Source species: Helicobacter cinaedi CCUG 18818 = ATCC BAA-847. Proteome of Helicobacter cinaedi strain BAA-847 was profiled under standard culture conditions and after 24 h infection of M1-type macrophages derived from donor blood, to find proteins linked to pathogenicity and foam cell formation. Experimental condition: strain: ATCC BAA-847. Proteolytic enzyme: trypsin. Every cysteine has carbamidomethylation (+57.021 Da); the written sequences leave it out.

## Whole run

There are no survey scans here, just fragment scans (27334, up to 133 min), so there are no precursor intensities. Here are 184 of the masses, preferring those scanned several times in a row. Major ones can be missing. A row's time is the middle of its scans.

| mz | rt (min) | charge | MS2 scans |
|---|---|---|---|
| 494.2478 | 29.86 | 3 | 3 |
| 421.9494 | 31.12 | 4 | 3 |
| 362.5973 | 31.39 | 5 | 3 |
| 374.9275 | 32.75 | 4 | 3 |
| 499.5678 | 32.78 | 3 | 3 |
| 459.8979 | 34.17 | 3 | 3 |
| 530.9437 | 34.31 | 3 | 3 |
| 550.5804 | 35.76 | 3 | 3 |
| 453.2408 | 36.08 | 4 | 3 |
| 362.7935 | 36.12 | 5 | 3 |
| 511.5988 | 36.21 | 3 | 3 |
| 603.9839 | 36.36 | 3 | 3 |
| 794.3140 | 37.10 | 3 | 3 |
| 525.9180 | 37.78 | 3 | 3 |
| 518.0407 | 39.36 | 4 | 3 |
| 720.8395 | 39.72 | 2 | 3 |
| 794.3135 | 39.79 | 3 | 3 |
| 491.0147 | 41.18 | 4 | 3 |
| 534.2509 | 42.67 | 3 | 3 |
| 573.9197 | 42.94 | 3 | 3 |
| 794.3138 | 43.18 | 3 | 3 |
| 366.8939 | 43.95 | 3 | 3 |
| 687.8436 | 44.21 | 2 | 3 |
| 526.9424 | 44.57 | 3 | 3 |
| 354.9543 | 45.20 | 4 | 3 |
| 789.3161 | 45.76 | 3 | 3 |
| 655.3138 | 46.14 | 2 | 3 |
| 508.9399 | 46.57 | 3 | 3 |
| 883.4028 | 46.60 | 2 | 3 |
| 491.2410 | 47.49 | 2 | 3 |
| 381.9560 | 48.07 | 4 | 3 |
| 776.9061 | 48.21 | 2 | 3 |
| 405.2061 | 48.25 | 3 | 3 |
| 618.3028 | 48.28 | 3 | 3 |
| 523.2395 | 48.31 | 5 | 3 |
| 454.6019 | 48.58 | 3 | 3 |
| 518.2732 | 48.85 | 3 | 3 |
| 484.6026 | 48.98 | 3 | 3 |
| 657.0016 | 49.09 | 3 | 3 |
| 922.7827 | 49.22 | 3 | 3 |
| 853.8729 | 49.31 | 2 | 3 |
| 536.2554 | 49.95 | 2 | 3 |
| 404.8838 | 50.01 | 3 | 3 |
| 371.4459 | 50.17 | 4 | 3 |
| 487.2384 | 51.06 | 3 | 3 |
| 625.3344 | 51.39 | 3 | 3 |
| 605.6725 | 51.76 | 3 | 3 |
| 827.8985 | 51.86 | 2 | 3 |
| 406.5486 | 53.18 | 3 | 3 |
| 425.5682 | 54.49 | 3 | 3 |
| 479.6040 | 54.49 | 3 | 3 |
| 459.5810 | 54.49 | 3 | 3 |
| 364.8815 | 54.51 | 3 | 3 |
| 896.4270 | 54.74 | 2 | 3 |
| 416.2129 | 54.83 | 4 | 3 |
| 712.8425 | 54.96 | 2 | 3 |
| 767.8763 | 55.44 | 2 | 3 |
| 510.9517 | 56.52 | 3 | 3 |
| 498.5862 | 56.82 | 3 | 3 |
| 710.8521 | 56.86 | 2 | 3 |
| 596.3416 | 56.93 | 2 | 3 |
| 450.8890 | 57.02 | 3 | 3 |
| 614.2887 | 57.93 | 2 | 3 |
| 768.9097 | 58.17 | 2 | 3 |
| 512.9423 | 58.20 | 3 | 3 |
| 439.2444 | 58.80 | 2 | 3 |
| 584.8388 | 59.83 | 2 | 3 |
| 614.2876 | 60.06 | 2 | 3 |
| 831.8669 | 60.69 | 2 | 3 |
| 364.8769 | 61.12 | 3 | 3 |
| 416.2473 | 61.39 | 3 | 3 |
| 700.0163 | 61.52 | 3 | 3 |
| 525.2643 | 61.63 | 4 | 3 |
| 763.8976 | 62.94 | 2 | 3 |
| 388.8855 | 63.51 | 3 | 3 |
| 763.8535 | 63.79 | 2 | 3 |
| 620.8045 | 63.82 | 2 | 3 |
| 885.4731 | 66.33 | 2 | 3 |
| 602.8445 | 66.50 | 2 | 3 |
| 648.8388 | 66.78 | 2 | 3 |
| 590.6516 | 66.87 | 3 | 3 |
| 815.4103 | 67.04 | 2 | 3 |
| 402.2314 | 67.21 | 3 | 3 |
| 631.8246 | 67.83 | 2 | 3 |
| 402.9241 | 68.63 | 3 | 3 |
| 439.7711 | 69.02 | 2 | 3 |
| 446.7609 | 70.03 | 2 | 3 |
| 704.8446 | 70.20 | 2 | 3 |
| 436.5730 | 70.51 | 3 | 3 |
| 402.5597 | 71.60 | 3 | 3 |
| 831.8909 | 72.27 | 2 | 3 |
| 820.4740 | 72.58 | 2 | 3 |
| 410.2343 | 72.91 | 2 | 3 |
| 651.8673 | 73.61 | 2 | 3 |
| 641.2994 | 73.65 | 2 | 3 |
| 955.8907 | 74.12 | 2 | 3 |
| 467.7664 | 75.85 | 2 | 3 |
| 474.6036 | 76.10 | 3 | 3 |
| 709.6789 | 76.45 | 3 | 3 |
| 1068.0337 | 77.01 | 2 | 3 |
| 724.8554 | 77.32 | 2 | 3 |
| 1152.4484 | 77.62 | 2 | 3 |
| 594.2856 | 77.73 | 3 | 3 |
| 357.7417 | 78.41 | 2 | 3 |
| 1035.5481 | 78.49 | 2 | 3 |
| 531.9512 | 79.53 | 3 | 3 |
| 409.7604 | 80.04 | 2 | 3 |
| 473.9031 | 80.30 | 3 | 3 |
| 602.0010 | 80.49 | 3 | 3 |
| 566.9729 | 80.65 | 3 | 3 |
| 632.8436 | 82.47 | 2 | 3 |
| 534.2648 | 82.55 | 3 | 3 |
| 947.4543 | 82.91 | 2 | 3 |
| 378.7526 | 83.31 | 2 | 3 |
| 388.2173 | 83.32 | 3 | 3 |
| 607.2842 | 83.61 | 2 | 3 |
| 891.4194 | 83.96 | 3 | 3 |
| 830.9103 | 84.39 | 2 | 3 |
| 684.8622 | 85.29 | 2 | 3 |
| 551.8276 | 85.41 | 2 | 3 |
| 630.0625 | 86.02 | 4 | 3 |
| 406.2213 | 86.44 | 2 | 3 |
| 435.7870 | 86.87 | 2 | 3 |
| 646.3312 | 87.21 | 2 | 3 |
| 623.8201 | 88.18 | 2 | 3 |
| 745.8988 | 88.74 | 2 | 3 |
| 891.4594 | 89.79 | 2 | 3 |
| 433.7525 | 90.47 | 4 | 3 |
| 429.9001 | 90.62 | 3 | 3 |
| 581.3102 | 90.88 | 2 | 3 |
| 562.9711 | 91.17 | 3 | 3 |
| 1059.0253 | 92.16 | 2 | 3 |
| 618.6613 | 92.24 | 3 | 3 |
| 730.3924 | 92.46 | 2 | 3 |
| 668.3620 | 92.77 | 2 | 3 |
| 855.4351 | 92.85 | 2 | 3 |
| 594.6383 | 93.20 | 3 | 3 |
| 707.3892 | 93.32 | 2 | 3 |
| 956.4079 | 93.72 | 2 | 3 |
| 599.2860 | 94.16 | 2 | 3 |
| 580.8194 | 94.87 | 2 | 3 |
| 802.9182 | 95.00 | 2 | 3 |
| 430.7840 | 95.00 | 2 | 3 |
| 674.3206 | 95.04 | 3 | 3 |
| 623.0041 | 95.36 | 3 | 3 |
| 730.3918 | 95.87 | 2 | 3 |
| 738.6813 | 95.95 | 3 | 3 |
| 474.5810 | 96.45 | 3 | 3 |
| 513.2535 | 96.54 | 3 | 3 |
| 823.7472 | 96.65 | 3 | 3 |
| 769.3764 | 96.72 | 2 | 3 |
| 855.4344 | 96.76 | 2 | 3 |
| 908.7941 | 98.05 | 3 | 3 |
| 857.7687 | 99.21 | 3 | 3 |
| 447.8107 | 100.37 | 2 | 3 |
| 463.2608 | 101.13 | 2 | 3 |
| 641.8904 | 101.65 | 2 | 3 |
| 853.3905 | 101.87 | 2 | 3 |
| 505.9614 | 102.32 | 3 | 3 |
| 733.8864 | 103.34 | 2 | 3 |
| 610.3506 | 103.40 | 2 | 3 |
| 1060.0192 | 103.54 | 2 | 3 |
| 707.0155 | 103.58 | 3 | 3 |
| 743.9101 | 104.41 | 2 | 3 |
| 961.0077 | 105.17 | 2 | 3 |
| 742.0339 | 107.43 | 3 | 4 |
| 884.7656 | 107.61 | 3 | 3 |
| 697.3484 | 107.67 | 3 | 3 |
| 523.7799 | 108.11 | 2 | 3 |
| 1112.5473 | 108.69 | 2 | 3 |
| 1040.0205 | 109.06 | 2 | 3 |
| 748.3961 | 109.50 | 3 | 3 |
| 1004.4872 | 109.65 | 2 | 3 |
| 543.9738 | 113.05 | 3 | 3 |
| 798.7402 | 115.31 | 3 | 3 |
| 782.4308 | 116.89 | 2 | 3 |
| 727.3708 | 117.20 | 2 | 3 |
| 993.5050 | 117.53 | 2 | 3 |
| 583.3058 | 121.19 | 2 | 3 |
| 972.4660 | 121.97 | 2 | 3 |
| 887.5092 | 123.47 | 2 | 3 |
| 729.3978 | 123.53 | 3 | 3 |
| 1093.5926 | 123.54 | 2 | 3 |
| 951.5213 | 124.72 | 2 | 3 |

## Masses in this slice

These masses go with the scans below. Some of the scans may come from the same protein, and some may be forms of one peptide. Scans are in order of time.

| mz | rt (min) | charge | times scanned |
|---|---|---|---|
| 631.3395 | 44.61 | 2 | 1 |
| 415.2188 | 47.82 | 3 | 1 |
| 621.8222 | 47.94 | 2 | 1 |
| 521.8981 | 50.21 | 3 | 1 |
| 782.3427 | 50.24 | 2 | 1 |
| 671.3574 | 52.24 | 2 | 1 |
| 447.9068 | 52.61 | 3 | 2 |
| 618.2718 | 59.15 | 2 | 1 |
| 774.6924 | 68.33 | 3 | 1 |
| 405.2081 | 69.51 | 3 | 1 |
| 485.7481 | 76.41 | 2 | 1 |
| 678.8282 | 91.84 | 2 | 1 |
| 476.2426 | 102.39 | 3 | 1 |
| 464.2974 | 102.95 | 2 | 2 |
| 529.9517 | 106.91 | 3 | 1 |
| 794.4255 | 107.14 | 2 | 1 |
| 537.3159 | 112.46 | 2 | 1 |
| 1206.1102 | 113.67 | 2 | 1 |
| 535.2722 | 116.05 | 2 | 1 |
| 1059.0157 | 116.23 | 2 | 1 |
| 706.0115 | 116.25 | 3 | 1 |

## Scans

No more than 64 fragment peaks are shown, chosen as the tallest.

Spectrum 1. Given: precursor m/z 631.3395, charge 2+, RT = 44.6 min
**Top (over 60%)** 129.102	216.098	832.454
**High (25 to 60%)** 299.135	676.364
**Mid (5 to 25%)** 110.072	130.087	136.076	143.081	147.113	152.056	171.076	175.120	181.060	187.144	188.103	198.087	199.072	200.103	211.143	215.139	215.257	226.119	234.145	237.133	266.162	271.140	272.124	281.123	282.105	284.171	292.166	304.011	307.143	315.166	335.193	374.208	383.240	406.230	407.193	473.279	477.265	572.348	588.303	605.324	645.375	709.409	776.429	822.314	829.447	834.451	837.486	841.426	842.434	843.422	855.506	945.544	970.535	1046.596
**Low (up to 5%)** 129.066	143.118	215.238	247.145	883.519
Fragment ions: y1-H2O (129.102) | b2 (216.098) | y9 (832.454) | b3-H2O (299.135) | y7 (676.364) | y10 (945.544) | y11 (1046.596) | y1 (147.113) | y5 (477.265) | y4 (406.230) | y1-NH3 (130.087) | a2 (188.103) | y6-NH3 (588.303) | y3 (335.193) | y6 (605.324) | b2-H2O (198.087) | y2 (234.145) | b2-NH3 (199.072) | AQA internal (271.140)
Interpretation: NTTIGVAQAATSK
Assignment confidence: 99%
From: Amino acid ABC transporter (HCBAA847_0936, A0AAI8QGW9)

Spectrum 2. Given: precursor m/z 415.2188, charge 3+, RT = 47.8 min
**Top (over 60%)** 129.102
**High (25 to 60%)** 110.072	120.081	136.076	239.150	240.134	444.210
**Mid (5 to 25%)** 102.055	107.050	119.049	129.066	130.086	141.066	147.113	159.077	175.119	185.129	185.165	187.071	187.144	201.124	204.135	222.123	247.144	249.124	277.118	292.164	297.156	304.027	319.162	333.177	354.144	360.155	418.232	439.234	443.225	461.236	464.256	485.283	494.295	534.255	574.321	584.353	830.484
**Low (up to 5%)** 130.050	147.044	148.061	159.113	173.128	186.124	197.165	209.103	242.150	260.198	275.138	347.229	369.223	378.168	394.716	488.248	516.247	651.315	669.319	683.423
Fragment ions: imm. Y (136.076) | imm. F (120.081) | y4-NH3 (444.210) | y4-H2O (443.225) | y3 (333.177) | y4 (461.236) | b2 (292.164) | imm. E (102.055) | y5 (574.321) | FET-H2O internal (360.155) | b3 (439.234) | y2-H2O (187.071) | b5 (669.319) | b5-H2O (651.315) | b2-NH3 (275.138) | FET internal (378.168) | y1-H2O (130.050) | y1 (148.061)
Interpretation: YKFETLQKGE picked at isotope +1
Assignment confidence: 99%
From: Ferredoxin (fdx, A0AAI8QG60)

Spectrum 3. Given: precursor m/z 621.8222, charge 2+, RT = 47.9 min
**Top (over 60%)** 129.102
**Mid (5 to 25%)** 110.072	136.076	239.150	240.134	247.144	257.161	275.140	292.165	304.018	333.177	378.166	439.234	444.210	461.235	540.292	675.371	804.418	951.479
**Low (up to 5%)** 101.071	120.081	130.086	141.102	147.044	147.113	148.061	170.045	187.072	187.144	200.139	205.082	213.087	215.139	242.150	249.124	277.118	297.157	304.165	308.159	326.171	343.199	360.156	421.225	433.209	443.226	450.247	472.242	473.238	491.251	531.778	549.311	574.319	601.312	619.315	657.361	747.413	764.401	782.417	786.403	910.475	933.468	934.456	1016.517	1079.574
Fragment ions: y3 (333.177) | y8 (951.479) | b2 (292.165) | imm. Y (136.076) | FET internal (378.166) | y7 (804.418) | y9(2+) (540.292) | b3 (439.234) | y4 (461.235) | QK internal (257.161) | y4-NH3 (444.210) | y6 (675.371) | b2-NH3 (275.140) | y4-H2O (443.226) | LQ internal (242.150) | FE internal (277.118) | TLQ internal (343.199) | FET-H2O internal (360.156) | y5 (574.319) | imm. F (120.081) | y7-H2O (786.403) | y2 (205.082) | TL internal (215.139) | y8-NH3 (934.456) | FE-CO internal (249.124) | TL-CO internal (187.144) | imm. Q (101.071) | FETL internal (491.251) | y8-H2O (933.468) | y2-H2O (187.072) | y9-NH3(2+) (531.778) | b3-H2O (421.225) | b7 (910.475) | b6 (782.417) | y1 (148.061) | y6-H2O (657.361) | b6-H2O (764.401) | y9 (1079.574) | ETLQ internal (472.242)
Interpretation: YKFETLQKGE
Assignment confidence: 99%
From: Ferredoxin (fdx, A0AAI8QG60)

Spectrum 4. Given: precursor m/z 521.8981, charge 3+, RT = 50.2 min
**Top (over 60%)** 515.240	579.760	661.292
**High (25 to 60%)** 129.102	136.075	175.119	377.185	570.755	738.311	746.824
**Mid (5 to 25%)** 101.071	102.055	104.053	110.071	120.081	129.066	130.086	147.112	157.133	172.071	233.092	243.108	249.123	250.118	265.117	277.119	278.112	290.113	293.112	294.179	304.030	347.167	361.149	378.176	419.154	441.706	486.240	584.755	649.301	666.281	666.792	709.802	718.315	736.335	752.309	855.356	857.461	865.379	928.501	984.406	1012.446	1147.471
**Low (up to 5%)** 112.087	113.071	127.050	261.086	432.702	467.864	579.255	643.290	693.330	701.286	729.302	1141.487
Fragment ions: y8(2+) (515.240) | y9(2+) (579.760) | y10(2+) (661.292) | y12-NH3(2+) (738.311) | y1 (175.119) | y12(2+) (746.824) | imm. Y (136.075) | y6(2+) (377.185) | y9-H2O(2+) (570.755) | y11(2+) (718.315) | y6-NH3 (736.335) | b3 (243.108) | b2 (129.066) | imm. F (120.081) | y11-NH3(2+) (709.802) | NY-CO internal (250.118) | y7(2+) (441.706) | y7-NH3 (865.379) | y8-NH3 (1012.446) | EF-CO internal (249.123) | YE internal (293.112) | y3 (347.167) | a2 (101.071) | GN internal (172.071) | YE-CO internal (265.117) | imm. E (102.055) | EF internal (277.119) | y5-NH3 (649.301) | NY internal (278.112) | y4-NH3 (486.240) | y7-H2O(2+) (432.702) | imm. R-NH3 (112.087) | y9-NH3 (1141.487)
Interpretation: AGNYEFESYRGDR
Assignment confidence: 99%
From: Periplasmic protein (HCBAA847_1583, A0AAI8MNE5)

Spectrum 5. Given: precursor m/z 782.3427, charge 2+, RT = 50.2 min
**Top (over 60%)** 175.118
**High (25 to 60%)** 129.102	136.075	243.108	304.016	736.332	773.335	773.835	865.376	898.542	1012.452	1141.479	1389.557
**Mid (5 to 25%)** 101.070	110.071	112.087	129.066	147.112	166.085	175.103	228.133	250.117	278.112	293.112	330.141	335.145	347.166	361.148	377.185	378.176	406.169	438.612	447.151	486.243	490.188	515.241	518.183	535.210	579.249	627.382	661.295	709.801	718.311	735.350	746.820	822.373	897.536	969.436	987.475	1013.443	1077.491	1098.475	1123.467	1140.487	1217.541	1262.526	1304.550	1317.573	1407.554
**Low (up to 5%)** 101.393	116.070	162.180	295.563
The same neutral mass as scan 4, at another charge and at about the same time. Shared peaks include that scan's b3, y1, y3, y6(2+), y8(2+), y10(2+), y11(2+) and y12(2+).
Fragment ions: y1 (175.118) | b12 (1389.557) | y8-NH3 (1012.452) | prec-NH3(2+) (773.835) | b3 (243.108) | prec-H2O(2+) (773.335) | y9-NH3 (1141.479) | y6-NH3 (736.332) | imm. Y (136.075) | y7-NH3 (865.376) | y8(2+) (515.241) | y3 (347.166) | a4 (378.176) | y6(2+) (377.185) | y6-H2O (735.350) | y10(2+) (661.295) | y12(2+) (746.820) | b2 (129.066) | NY-CO internal (250.117) | YE internal (293.112) | y11(2+) (718.311) | y9-H2O (1140.487) | b5-NH3 (518.183) | y10-NH3 (1304.550) | y11-NH3(2+) (709.801) | imm. R-NH3 (112.087) | NY internal (278.112) | y4-NH3 (486.243) | b4 (406.169) | b5 (535.210) | y3-NH3 (330.141) | b10 (1217.541) | a2 (101.070)
Interpretation: AGNYEFESYRGDR
Assignment confidence: 99%
From: Periplasmic protein (HCBAA847_1583, A0AAI8MNE5)

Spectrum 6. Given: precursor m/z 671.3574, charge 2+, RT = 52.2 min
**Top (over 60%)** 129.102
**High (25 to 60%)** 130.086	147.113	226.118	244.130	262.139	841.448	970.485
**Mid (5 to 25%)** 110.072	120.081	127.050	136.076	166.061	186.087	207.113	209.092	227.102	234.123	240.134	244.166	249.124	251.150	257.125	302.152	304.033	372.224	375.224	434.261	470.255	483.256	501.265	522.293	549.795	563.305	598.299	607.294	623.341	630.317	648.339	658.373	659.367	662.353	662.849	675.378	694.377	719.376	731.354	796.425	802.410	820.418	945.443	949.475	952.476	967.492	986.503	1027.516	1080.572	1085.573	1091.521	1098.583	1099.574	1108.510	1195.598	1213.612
Fragment ions: y1-H2O (129.102) | y2 (262.139) | y1 (147.113) | b2-H2O (226.118) | y7 (841.448) | y8 (970.485) | b2 (244.130) | y1-NH3 (130.086) | y10 (1213.612) | b8 (967.492) | y3 (375.224) | b9 (1080.572) | y9 (1098.583) | y5 (623.341) | b4-H2O (483.256) | y6 (694.377) | y4 (522.293) | imm. F (120.081) | b10 (1195.598) | y8-H2O (952.476) | b7 (820.418) | b6 (719.376) | y9(2+) (549.795) | prec-NH3(2+) (662.849) | b4 (501.265) | b3 (372.224) | prec-H2O(2+) (662.353) | b5 (648.339) | b8-H2O (949.475) | b5-H2O (630.317) | b2-NH3 (227.102) | b10(2+) (598.299) | TF internal (249.124) | b7-H2O (802.410)
Interpretation: KDKEFATFIDK
Assignment confidence: 99%
From: Amino acid ABC transporter (HCBAA847_0936, A0AAI8QGW9)

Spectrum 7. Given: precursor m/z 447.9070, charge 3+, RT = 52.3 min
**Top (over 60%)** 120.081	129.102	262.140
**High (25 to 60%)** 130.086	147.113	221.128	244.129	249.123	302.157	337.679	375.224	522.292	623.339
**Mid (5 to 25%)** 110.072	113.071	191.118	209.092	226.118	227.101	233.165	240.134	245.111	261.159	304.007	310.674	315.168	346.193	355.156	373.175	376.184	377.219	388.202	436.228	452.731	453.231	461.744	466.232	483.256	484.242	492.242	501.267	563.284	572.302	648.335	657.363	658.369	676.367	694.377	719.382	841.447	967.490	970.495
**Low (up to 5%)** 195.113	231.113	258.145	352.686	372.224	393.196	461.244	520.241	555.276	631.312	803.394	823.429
The same neutral mass as scan 6, in a different charge state and at about the same time. The peaks in common include scan 6's y1, y2, y3, y4, y5, y6, y7 and y8.
Fragment ions: imm. F (120.081) | y2 (262.140) | y1-H2O (129.102) | y3 (375.224) | y4 (522.292) | y5 (623.339) | y1 (147.113) | TF-CO internal (221.128) | y1-NH3 (130.086) | TF internal (249.123) | b2 (244.129) | b2-H2O (226.118) | FI-CO internal (233.165) | y6 (694.377) | b4-H2O (483.256) | y2-NH3 (245.111) | b2-NH3 (227.101) | y7 (841.447) | FI internal (261.159) | DKE internal (373.175) | y8 (970.495) | b8 (967.490) | b5 (648.335) | KE-H2O internal (240.134) | FID internal (376.184) | b4 (501.267) | y6-H2O (676.367) | KE internal (258.145) | DKEF internal (520.241) | TF-H2O internal (231.113) | b5-NH3 (631.312) | y7-H2O (823.429) | b7-NH3 (803.394) | b3 (372.224)
Interpretation: KDKEFATFIDK
Assignment confidence: 99%
From: Amino acid ABC transporter (HCBAA847_0936, A0AAI8QGW9)

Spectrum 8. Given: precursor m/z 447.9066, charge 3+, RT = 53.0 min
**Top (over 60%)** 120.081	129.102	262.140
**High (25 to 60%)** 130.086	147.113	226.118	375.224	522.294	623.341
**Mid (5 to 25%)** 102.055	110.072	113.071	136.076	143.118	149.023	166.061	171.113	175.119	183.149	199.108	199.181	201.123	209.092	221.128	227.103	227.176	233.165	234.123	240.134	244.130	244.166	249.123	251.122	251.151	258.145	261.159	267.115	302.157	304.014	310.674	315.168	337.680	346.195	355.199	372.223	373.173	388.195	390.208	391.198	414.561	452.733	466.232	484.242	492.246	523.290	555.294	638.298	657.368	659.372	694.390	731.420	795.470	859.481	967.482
The same precursor as scan 7. Recurring here: scan 7's b2, b3, b8, y1, y2, y3, y4 and y5.
Fragment ions: imm. F (120.081) | y1-H2O (129.102) | y2 (262.140) | y1 (147.113) | y1-NH3 (130.086) | y3 (375.224) | y4 (522.294) | y5 (623.341) | b2-H2O (226.118) | b2 (244.130) | TF-CO internal (221.128) | TF internal (249.123) | FI-CO internal (233.165) | b8(2+) (484.242) | KE internal (258.145) | DKE internal (373.173) | KE-H2O internal (240.134) | b3-NH3 (355.199) | b2-NH3 (227.103) | imm. E (102.055) | FI internal (261.159) | b3 (372.223) | b8 (967.482)
Interpretation: KDKEFATFIDK
Assignment confidence: 99%
From: Amino acid ABC transporter (HCBAA847_0936, A0AAI8QGW9)

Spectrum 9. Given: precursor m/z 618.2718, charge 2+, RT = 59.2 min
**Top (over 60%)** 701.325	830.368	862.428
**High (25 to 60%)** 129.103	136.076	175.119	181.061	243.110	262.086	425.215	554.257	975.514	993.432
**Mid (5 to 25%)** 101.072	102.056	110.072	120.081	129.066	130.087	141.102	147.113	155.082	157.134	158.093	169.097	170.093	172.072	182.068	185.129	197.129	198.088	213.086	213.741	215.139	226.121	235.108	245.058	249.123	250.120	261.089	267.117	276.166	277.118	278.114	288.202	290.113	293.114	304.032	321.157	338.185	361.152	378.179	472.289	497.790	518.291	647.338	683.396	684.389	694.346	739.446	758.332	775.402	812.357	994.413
Against scan 5, this peptide measures about 328.14 Da lighter. The peaks in common include scan 5's b2, b3 and y1.
Fragment ions: y5 (701.325) | y6 (830.368) | imm. Y (136.076) | y7 (993.432) | y1 (175.119) | y3 (425.215) | b3 (243.110) | y4 (554.257) | y6-H2O (812.357) | imm. F (120.081) | NY-CO internal (250.120) | b2 (129.066) | NY internal (278.114) | y2 (338.185) | a2 (101.072) | GN internal (172.072) | y1-NH3 (158.093) | EF internal (277.118) | imm. E (102.056) | YE internal (293.114) | y2-NH3 (321.157) | EF-CO internal (249.123)
Interpretation: AGNYEFESYR
Assignment confidence: 99%
From: Periplasmic protein (HCBAA847_1583, A0AAI8MNE5)

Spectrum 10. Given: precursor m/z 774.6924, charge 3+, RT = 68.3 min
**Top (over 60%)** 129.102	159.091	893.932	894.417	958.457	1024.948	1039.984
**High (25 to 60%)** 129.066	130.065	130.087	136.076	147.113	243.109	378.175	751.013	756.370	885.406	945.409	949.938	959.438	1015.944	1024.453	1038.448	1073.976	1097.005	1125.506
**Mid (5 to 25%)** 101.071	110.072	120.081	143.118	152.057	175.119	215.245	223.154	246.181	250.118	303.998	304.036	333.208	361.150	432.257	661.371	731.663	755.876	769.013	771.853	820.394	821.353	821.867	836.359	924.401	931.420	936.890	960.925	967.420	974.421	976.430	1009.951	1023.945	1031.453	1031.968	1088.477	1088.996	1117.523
Fragment ions: y15(2+) (958.457) | y1-H2O (129.102) | y16(2+) (1039.984) | imm. W (159.091) | y14(2+) (893.932) | y1-NH3 (130.087) | b17(2+) (1038.448) | y1 (147.113) | b3 (243.109) | imm. Y (136.076) | b16(2+) (945.409) | y14-NH3(2+) (885.406) | y15-NH3(2+) (949.938) | b2 (129.066) | y17(2+) (1097.005) | y18(2+) (1125.506) | y2 (246.181) | imm. F (120.081) | b16-NH3(2+) (936.890) | y5 (661.371) | a2 (101.071) | y13(2+) (820.394) | y12(2+) (755.876) | y3 (432.257)
Interpretation: AGNYEFESYRGDRDTQWVK picked at isotope +1
Assignment confidence: 99%
From: Periplasmic protein (HCBAA847_1583, A0AAI8MNE5)

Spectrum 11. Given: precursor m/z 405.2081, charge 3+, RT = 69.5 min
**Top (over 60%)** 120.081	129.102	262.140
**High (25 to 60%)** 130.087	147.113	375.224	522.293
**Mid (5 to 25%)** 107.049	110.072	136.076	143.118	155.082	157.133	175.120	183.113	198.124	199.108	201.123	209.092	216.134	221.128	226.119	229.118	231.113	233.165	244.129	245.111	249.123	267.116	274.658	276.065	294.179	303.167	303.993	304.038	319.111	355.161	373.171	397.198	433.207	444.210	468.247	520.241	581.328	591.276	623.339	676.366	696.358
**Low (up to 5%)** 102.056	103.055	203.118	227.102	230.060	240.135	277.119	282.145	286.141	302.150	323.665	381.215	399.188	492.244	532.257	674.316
Relative to scan 8, this peptide measures about 128.10 Da lighter. The peaks in common include that scan's y1, y2, y3, y4 and y5. Shifted by that mass: that scan's b3 to 244.129 (b2 here).
Fragment ions: imm. F (120.081) | y1-H2O (129.102) | y2 (262.140) | y3 (375.224) | y1 (147.113) | y4 (522.293) | y1-NH3 (130.087) | TF-CO internal (221.128) | b4 (520.241) | ID-CO internal (201.123) | b2-H2O (226.119) | ID internal (229.118) | b2 (244.129) | TF internal (249.123) | a2 (216.134) | y5 (623.339) | b3-H2O (355.161) | b3 (373.171) | TF-H2O internal (231.113) | b5 (591.276) | y6-H2O (676.366) | y5-H2O(2+) (303.167) | y2-NH3 (245.111) | b2-NH3 (227.102) | b6-H2O (674.316) | a4 (492.244) | imm. E (102.056) | EF internal (277.119)
Interpretation: DKEFATFIDK
Assignment confidence: 99%
From: Amino acid ABC transporter (HCBAA847_0936, A0AAI8QGW9)

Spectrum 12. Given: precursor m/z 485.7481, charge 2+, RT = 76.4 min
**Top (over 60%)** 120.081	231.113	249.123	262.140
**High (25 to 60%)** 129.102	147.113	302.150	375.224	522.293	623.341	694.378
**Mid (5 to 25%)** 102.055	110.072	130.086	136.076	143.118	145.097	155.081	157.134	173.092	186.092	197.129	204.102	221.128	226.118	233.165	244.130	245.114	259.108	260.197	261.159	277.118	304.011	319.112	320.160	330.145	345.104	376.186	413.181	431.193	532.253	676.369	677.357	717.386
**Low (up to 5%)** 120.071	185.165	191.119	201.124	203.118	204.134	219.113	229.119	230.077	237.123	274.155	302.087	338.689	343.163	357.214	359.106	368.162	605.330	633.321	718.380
Relative to scan 11, this peptide measures about 243.12 Da lighter. The peaks in common include scan 11's y1, y2, y3, y4 and y5. Moved by the same mass: scan 11's b4 to 277.118 (b2 here).
Fragment ions: imm. F (120.081) | y2 (262.140) | a2 (249.123) | y4 (522.293) | y1-H2O (129.102) | y3 (375.224) | y6 (694.378) | y1 (147.113) | y5 (623.341) | y1-NH3 (130.086) | b2-H2O (259.108) | FI-CO internal (233.165) | AT internal (173.092) | AT-CO internal (145.097) | a3 (320.160) | b3-H2O (330.145) | y6-H2O (676.369) | y2-H2O (244.130) | b4-H2O (431.193) | FI internal (261.159) | AT-H2O internal (155.081) | y6-NH3 (677.357) | y2-NH3 (245.114) | FID internal (376.186) | a1 (102.055) | b2 (277.118) | ID-CO internal (201.124) | ID internal (229.119) | FA internal (219.113) | FA-CO internal (191.119) | y3-H2O (357.214) | y6-H2O(2+) (338.689) | y5-H2O (605.330)
Interpretation: EFATFIDK
Assignment confidence: 99%
From: Amino acid ABC transporter (HCBAA847_0936, A0AAI8QGW9)

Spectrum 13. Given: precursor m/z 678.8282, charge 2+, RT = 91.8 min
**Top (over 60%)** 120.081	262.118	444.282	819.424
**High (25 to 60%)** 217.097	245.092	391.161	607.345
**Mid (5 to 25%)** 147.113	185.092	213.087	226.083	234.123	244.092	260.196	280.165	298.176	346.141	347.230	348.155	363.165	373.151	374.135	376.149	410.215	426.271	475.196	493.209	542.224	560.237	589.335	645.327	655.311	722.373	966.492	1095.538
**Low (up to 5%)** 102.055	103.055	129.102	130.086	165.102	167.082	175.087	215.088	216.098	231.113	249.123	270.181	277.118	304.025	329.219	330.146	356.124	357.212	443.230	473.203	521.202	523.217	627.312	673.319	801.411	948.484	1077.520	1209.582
Fragment ions: imm. F (120.081) | y7 (819.424) | y4 (444.282) | b2 (262.118) | y5 (607.345) | b3 (391.161) | b2-NH3 (245.092) | b3-NH3 (374.135) | y8 (966.492) | NE internal (244.092) | PDY internal (376.149) | PD internal (213.087) | y6 (722.373) | y7(2+) (410.215) | y9 (1095.538) | b3-H2O (373.151) | y2 (260.196) | y5-H2O (589.335) | y4-H2O (426.271) | PSI-H2O internal (280.165) | a2 (234.123) | NE-H2O internal (226.083) | y1 (147.113) | PSI internal (298.176) | PDYPS internal (560.237) | y3 (347.230) | PS internal (185.092) | a3 (363.165) | YPS internal (348.155) | NE-CO internal (216.098) | EF-CO internal (249.123) | y1-H2O (129.102) | b4-NH3 (521.202) | PDYP internal (473.203) | y7-H2O (801.411) | y9-H2O (1077.520) | PDYPSI internal (673.319) | PS-H2O internal (167.082) | YPS-H2O internal (330.146) | y3-H2O (329.219) | imm. E (102.055) | FPDY internal (523.217) | y8-H2O (948.484) | y1-NH3 (130.086) | y10 (1209.582) | EF internal (277.118)
Interpretation: FNEFPDYPSIK
Assignment confidence: 99%
From: Amino acid ABC transporter (HCBAA847_0936, A0AAI8QGW9)

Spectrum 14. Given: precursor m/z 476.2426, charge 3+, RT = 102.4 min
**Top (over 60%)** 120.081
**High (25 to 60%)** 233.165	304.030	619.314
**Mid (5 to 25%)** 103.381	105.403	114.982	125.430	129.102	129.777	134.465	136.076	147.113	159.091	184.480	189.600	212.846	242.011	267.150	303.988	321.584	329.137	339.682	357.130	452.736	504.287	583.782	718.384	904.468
Fragment ions: imm. F (120.081) | a2 (233.165) | y5 (619.314) | y6 (718.384) | imm. W (159.091) | y7(2+) (452.736) | y4 (504.287) | y9(2+) (583.782) | y7 (904.468)
Interpretation: LFFDWVDKNSR
Assignment confidence: 99%
From: Periplasmic protein (HCBAA847_1583, A0AAI8MNE5)

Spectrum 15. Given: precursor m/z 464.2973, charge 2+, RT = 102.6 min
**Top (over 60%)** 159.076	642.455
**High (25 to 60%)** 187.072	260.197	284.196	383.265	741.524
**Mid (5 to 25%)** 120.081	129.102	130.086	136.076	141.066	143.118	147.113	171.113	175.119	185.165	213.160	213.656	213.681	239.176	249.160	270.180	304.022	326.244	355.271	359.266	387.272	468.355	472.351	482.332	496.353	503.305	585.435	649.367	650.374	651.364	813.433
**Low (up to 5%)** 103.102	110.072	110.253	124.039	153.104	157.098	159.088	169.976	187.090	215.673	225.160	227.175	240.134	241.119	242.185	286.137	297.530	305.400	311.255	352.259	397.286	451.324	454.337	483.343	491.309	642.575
Fragment ions: a2 (159.076) | y6 (642.455) | b2 (187.072) | GLL internal (284.196) | VGLL internal (383.265) | y2 (260.197) | y7 (741.524) | y3 (359.266) | y1 (147.113) | y1-H2O (129.102) | y4 (472.351) | VGL internal (270.180) | AV-CO internal (143.118) | y5 (585.435) | y1-NH3 (130.086) | LV-CO internal (185.165) | LV internal (213.160) | AV internal (171.113) | LLV internal (326.244) | b3 (286.137) | y2-H2O (242.185) | y4-H2O (454.337) | VG internal (157.098) | LL internal (227.175)
Interpretation: DAVGLLVLK
Assignment confidence: 99%
From: Amino acid ABC transporter (HCBAA847_0936, A0AAI8QGW9)

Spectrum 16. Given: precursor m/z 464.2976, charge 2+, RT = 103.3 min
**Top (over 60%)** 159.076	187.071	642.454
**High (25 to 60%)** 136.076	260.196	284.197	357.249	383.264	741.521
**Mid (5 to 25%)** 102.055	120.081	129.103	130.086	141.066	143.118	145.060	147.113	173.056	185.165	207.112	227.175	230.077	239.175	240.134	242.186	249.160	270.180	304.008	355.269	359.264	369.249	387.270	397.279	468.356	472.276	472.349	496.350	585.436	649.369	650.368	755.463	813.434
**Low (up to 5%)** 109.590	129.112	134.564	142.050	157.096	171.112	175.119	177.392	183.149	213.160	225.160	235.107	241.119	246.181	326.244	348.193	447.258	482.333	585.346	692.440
The same precursor as scan 15. Recurring here: scan 15's b2, y1, y2, y3, y4, y5, y6 and y7.
Fragment ions: a2 (159.076) | y6 (642.454) | b2 (187.071) | GLL internal (284.197) | y2 (260.196) | VGLL internal (383.264) | y7 (741.521) | y1 (147.113) | y3 (359.264) | y1-H2O (129.103) | y4 (472.349) | VGL internal (270.180) | y1-NH3 (130.086) | AV-CO internal (143.118) | y5 (585.436) | LV-CO internal (185.165) | y2-H2O (242.186) | LL internal (227.175) | AV internal (171.112) | LV internal (213.160) | LLV internal (326.244) | VG internal (157.096)
Interpretation: DAVGLLVLK
Assignment confidence: 99%
From: Amino acid ABC transporter (HCBAA847_0936, A0AAI8QGW9)

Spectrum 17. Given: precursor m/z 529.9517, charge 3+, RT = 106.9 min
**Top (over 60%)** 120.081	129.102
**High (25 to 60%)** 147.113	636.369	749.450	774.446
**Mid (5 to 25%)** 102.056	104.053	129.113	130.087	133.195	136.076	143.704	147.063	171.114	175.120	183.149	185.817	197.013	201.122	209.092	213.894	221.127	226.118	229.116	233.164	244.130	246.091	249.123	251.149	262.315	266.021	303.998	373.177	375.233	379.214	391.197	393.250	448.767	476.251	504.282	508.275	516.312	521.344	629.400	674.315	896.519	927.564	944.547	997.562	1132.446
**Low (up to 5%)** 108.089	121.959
Against scan 11, this peptide measures about 374.23 Da heavier. Shared peaks include scan 11's b2, b3 and y1. Shifted by that mass: scan 11's y2 to 636.369 (y5 here), y3 to 749.450 (y6 here), y4 to 896.519 (y7 here), y5 to 997.562 (y8 here).
Fragment ions: imm. F (120.081) | y1-H2O (129.102) | y5 (636.369) | y6 (749.450) | y1 (147.113) | TF internal (249.123) | b2 (244.130) | b2-H2O (226.118) | y7 (896.519) | y3 (393.250) | y1-NH3 (130.087) | FIDK internal (504.282) | b6-H2O (674.315) | b3 (373.177) | y6(2+) (375.233) | y7(2+) (448.767) | DKF internal (391.197) | y4 (521.344) | ID internal (229.116) | y8 (997.562) | KEFA internal (476.251) | ID-CO internal (201.122) | imm. E (102.056) | TF-CO internal (221.127)
Interpretation: DKEFATFIDKFVK
Assignment confidence: 99%
From: Amino acid ABC transporter (HCBAA847_0936, A0AAI8QGW9)

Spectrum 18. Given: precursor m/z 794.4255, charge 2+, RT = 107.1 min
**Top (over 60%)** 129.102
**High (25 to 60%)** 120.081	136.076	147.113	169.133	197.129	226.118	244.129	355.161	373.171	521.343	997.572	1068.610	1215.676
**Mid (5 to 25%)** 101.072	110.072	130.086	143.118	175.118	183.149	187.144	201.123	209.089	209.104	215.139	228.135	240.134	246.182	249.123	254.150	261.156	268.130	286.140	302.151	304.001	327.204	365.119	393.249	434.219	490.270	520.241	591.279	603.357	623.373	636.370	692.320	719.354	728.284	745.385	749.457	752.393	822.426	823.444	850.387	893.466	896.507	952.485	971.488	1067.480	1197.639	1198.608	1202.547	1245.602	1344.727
The same neutral mass as scan 17, at another charge and at about the same time. The peaks in common include scan 17's b2, b3, y1, y3, y4, y5, y6 and y8.
Fragment ions: y1-H2O (129.102) | b2-H2O (226.118) | b2 (244.129) | b3 (373.171) | y10 (1215.676) | y1 (147.113) | y9 (1068.610) | y8 (997.572) | imm. F (120.081) | b3-H2O (355.161) | y4 (521.343) | y11 (1344.727) | b4 (520.241) | y3 (393.249) | y1-NH3 (130.086) | y2 (246.182) | b8 (952.485) | y5 (636.370) | TF internal (249.123) | y6 (749.457) | DKFV internal (490.270) | b5 (591.279) | b6 (692.320)
Interpretation: DKEFATFIDKFVK
Assignment confidence: 99%
From: Amino acid ABC transporter (HCBAA847_0936, A0AAI8QGW9)

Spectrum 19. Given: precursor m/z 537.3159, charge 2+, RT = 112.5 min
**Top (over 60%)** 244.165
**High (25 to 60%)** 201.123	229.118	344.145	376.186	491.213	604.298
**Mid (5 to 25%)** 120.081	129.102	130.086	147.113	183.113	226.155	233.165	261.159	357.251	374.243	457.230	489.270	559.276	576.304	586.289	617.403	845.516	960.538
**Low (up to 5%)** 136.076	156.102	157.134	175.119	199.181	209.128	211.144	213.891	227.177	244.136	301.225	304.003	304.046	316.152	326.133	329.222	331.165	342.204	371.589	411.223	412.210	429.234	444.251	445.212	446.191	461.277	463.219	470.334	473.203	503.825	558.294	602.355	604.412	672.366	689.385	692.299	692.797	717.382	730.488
Fragment ions: y2 (244.165) | b3 (344.145) | DLF internal (376.186) | DDLF internal (491.213) | b5 (604.298) | a2 (201.123) | b2 (229.118) | DLFL internal (489.270) | LF internal (261.159) | y2-H2O (226.155) | y8 (960.538) | y1 (147.113) | y3 (357.251) | y1-H2O (129.102) | y5 (617.403) | imm. F (120.081) | LFL internal (374.243) | y7 (845.516) | a5 (576.304) | LF-CO internal (233.165) | b5-H2O (586.289) | b4 (457.230) | y1-NH3 (130.086) | y4 (470.334) | y6 (730.488) | b6 (717.382) | a4 (429.234) | a6 (689.385) | a3 (316.152) | LI-CO internal (199.181) | IP internal (211.144) | b3-H2O (326.133) | LI internal (227.177)
Interpretation: IDDLFLIPK
Assignment confidence: 99%
From: Periplasmic protein (HCBAA847_1583, A0AAI8MNE5)

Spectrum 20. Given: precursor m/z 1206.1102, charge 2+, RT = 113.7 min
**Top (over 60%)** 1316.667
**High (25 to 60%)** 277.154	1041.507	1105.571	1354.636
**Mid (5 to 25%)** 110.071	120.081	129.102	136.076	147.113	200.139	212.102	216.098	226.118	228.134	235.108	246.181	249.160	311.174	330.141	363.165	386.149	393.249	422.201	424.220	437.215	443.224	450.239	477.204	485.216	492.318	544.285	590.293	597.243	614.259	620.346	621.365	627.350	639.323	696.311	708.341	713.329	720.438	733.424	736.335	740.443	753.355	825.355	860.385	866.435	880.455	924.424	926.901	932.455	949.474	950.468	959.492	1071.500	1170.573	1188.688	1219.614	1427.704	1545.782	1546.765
Fragment ions: y11 (1316.667) | y9 (1105.571) | b2 (277.154) | y3 (393.249) | a2 (249.160) | y13 (1545.782) | PQCVE internal (614.259) | y12-NH3 (1427.704) | PQCVEV internal (713.329) | y5 (621.365) | b6 (753.355) | b6-NH3 (736.335) | y7 (880.455) | b7 (866.435) | SQN internal (330.141) | y1 (147.113) | y4 (492.318) | PQCV internal (485.216) | imm. F (120.081) | SQ internal (216.098) | imm. Y (136.076) | NL internal (228.134) | SQNL internal (443.224) | y1-H2O (129.102) | b3 (424.220) | PNPQCV internal (696.311) | y2 (246.181) | b8-NH3 (950.468) | PQC internal (386.149) | FSQ internal (363.165) | NL-CO internal (200.139) | QPNP internal (437.215) | PNPQC internal (597.243) | y10 (1219.614) | PN internal (212.102) | b8-H2O (949.474) | QP internal (226.118) | FS internal (235.108)
Interpretation: IYFSQNLTQPNPQCVEVFVK
Assignment confidence: 99%
From: Periplasmic protein (HCBAA847_1583, A0AAI8MNE5)

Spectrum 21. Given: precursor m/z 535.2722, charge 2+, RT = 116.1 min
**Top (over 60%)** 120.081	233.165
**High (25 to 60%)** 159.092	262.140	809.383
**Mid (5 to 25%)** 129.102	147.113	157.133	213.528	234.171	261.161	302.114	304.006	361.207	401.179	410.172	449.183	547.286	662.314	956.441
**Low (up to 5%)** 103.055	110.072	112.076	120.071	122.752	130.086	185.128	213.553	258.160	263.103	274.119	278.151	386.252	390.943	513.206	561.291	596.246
Relative to scan 14, this peptide measures about 357.18 Da lighter. Moved by the same mass: that scan's y4 to 147.113 (y1 here), y5 to 262.140 (y2 here), y6 to 361.207 (y3 here), y7 to 547.286 (y4 here).
Fragment ions: imm. F (120.081) | a2 (233.165) | imm. W (159.092) | y6 (809.383) | y2 (262.140) | y4 (547.286) | FDW internal (449.183) | y3 (361.207) | y1 (147.113) | y7 (956.441) | y5 (662.314) | DW internal (302.114) | b2 (261.161) | y1-H2O (129.102) | FFD internal (410.172) | DWV internal (401.179) | FD internal (263.103) | y1-NH3 (130.086) | FFDW internal (596.246) | DW-CO internal (274.119)
Interpretation: LFFDWVDK
Assignment confidence: 99%
From: Periplasmic protein (HCBAA847_1583, A0AAI8MNE5)

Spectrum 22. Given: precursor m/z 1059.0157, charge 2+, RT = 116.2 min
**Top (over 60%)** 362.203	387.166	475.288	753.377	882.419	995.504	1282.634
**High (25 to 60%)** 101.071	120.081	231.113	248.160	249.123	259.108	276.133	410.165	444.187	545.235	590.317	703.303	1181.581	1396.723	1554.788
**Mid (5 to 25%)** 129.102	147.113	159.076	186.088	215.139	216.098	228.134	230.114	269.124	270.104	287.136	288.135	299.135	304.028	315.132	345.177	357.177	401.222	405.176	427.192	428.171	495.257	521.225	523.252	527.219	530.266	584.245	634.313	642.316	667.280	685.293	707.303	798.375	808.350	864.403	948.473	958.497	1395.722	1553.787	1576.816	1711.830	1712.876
Fragment ions: y10 (1282.634) | y3 (362.203) | y8 (995.504) | y6 (753.377) | y7 (882.419) | b3-H2O (387.166) | y4 (475.288) | y9 (1181.581) | y5 (590.317) | a2 (249.123) | imm. Q (101.071) | b2-H2O (259.108) | FQ internal (276.133) | imm. F (120.081) | y2 (248.160) | y13 iso1 (1554.788) | y11 iso1 (1396.723) | b4-H2O (444.187) | b5-H2O (545.235) | b7-H2O (703.303) | y13 (1553.787) | y11 (1395.722) | QG internal (186.088) | LEYD internal (521.225) | y3-NH3 (345.177) | y7-H2O (864.403) | TW internal (288.135) | b3 (405.176) | y1 (147.113) | QGT internal (287.136) | y1-H2O (129.102) | QGT-H2O internal (269.124) | NT internal (216.098) | IN internal (228.134) | TI internal (215.139) | GT internal (159.076)
Interpretation: EFQGTGTITWLEYDINTK picked at isotope +1
Assignment confidence: 99%
From: Periplasmic protein (HCBAA847_1583, A0AAI8MNE5)

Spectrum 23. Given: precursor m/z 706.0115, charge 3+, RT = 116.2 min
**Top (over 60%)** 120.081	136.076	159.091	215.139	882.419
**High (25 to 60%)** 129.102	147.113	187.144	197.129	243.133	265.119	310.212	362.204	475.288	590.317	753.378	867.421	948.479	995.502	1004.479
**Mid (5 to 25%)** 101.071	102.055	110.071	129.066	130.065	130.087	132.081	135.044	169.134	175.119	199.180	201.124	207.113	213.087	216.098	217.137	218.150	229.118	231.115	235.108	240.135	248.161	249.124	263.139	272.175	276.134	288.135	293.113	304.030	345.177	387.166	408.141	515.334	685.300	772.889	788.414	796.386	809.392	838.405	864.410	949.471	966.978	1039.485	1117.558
Fragment ions: imm. W (159.091) | imm. Y (136.076) | imm. F (120.081) | y7 (882.419) | TI internal (215.139) | y6 (753.378) | y1-H2O (129.102) | TI-CO internal (187.144) | y3 (362.204) | TI-H2O internal (197.129) | y4 (475.288) | y8 (995.502) | y1 (147.113) | LE internal (243.133) | y5 (590.317) | EY-CO internal (265.119) | a2 (249.124) | DI-CO internal (201.124) | y2 (248.161) | b3-H2O (387.166) | y7-H2O (864.410) | y3-NH3 (345.177) | a1 (102.055) | y1-NH3 (130.087) | imm. Q (101.071) | TW internal (288.135) | DI internal (229.118) | EY internal (293.113) | FQ internal (276.134) | EYD internal (408.141) | NT internal (216.098)
Interpretation: EFQGTGTITWLEYDINTK
Assignment confidence: 90%
From: Periplasmic protein (HCBAA847_1583, A0AAI8MNE5)

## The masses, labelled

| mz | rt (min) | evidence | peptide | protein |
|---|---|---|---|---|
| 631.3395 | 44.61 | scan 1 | NTTIGVAQAATSK | Amino acid ABC transporter (A0AAI8QGW9) |
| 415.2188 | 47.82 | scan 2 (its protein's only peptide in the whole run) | YKFETLQKGE picked at isotope +1 | fdx (rests on one peptide) |
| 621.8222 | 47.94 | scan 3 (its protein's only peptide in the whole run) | YKFETLQKGE | fdx (rests on one peptide) |
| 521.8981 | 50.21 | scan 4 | AGNYEFESYRGDR | Periplasmic protein (A0AAI8MNE5) |
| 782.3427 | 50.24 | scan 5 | AGNYEFESYRGDR | Periplasmic protein (A0AAI8MNE5) |
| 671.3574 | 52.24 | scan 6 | KDKEFATFIDK | Amino acid ABC transporter (A0AAI8QGW9) |
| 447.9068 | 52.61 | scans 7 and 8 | KDKEFATFIDK | Amino acid ABC transporter (A0AAI8QGW9) |
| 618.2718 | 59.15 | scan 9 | AGNYEFESYR | Periplasmic protein (A0AAI8MNE5) |
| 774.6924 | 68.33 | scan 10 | AGNYEFESYRGDRDTQWVK picked at isotope +1 | Periplasmic protein (A0AAI8MNE5) |
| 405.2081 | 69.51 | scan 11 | DKEFATFIDK | Amino acid ABC transporter (A0AAI8QGW9) |
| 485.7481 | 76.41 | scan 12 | EFATFIDK | Amino acid ABC transporter (A0AAI8QGW9) |
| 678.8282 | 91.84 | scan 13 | FNEFPDYPSIK | Amino acid ABC transporter (A0AAI8QGW9) |
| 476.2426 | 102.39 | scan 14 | LFFDWVDKNSR | Periplasmic protein (A0AAI8MNE5) |
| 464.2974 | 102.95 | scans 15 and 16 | DAVGLLVLK | Amino acid ABC transporter (A0AAI8QGW9) |
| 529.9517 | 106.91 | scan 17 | DKEFATFIDKFVK | Amino acid ABC transporter (A0AAI8QGW9) |
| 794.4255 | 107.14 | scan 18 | DKEFATFIDKFVK | Amino acid ABC transporter (A0AAI8QGW9) |
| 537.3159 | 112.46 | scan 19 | IDDLFLIPK | Periplasmic protein (A0AAI8MNE5) |
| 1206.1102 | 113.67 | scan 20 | IYFSQNLTQPNPQCVEVFVK | Periplasmic protein (A0AAI8MNE5) |
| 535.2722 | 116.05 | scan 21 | LFFDWVDK | Periplasmic protein (A0AAI8MNE5) |
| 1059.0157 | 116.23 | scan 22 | EFQGTGTITWLEYDINTK picked at isotope +1 | Periplasmic protein (A0AAI8MNE5) |
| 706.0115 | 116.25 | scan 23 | EFQGTGTITWLEYDINTK | Periplasmic protein (A0AAI8MNE5) |

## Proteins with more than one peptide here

- Scans 1, 6, 7, 8, 11, 12, 13, 15, 16, 17 and 18: 7 peptides of Amino acid ABC transporter (HCBAA847_0936, A0AAI8QGW9). These scans cover residues 127-135, 147-159, 175-185 and 230-243 of its 258 residues.
- Scans 4, 5, 9, 10, 14, 19, 20, 21, 22 and 23: 8 peptides of Periplasmic protein (HCBAA847_1583, A0AAI8MNE5). These scans cover residues 25-44, 48-66, 85-113 and 185-193 of its 228 residues.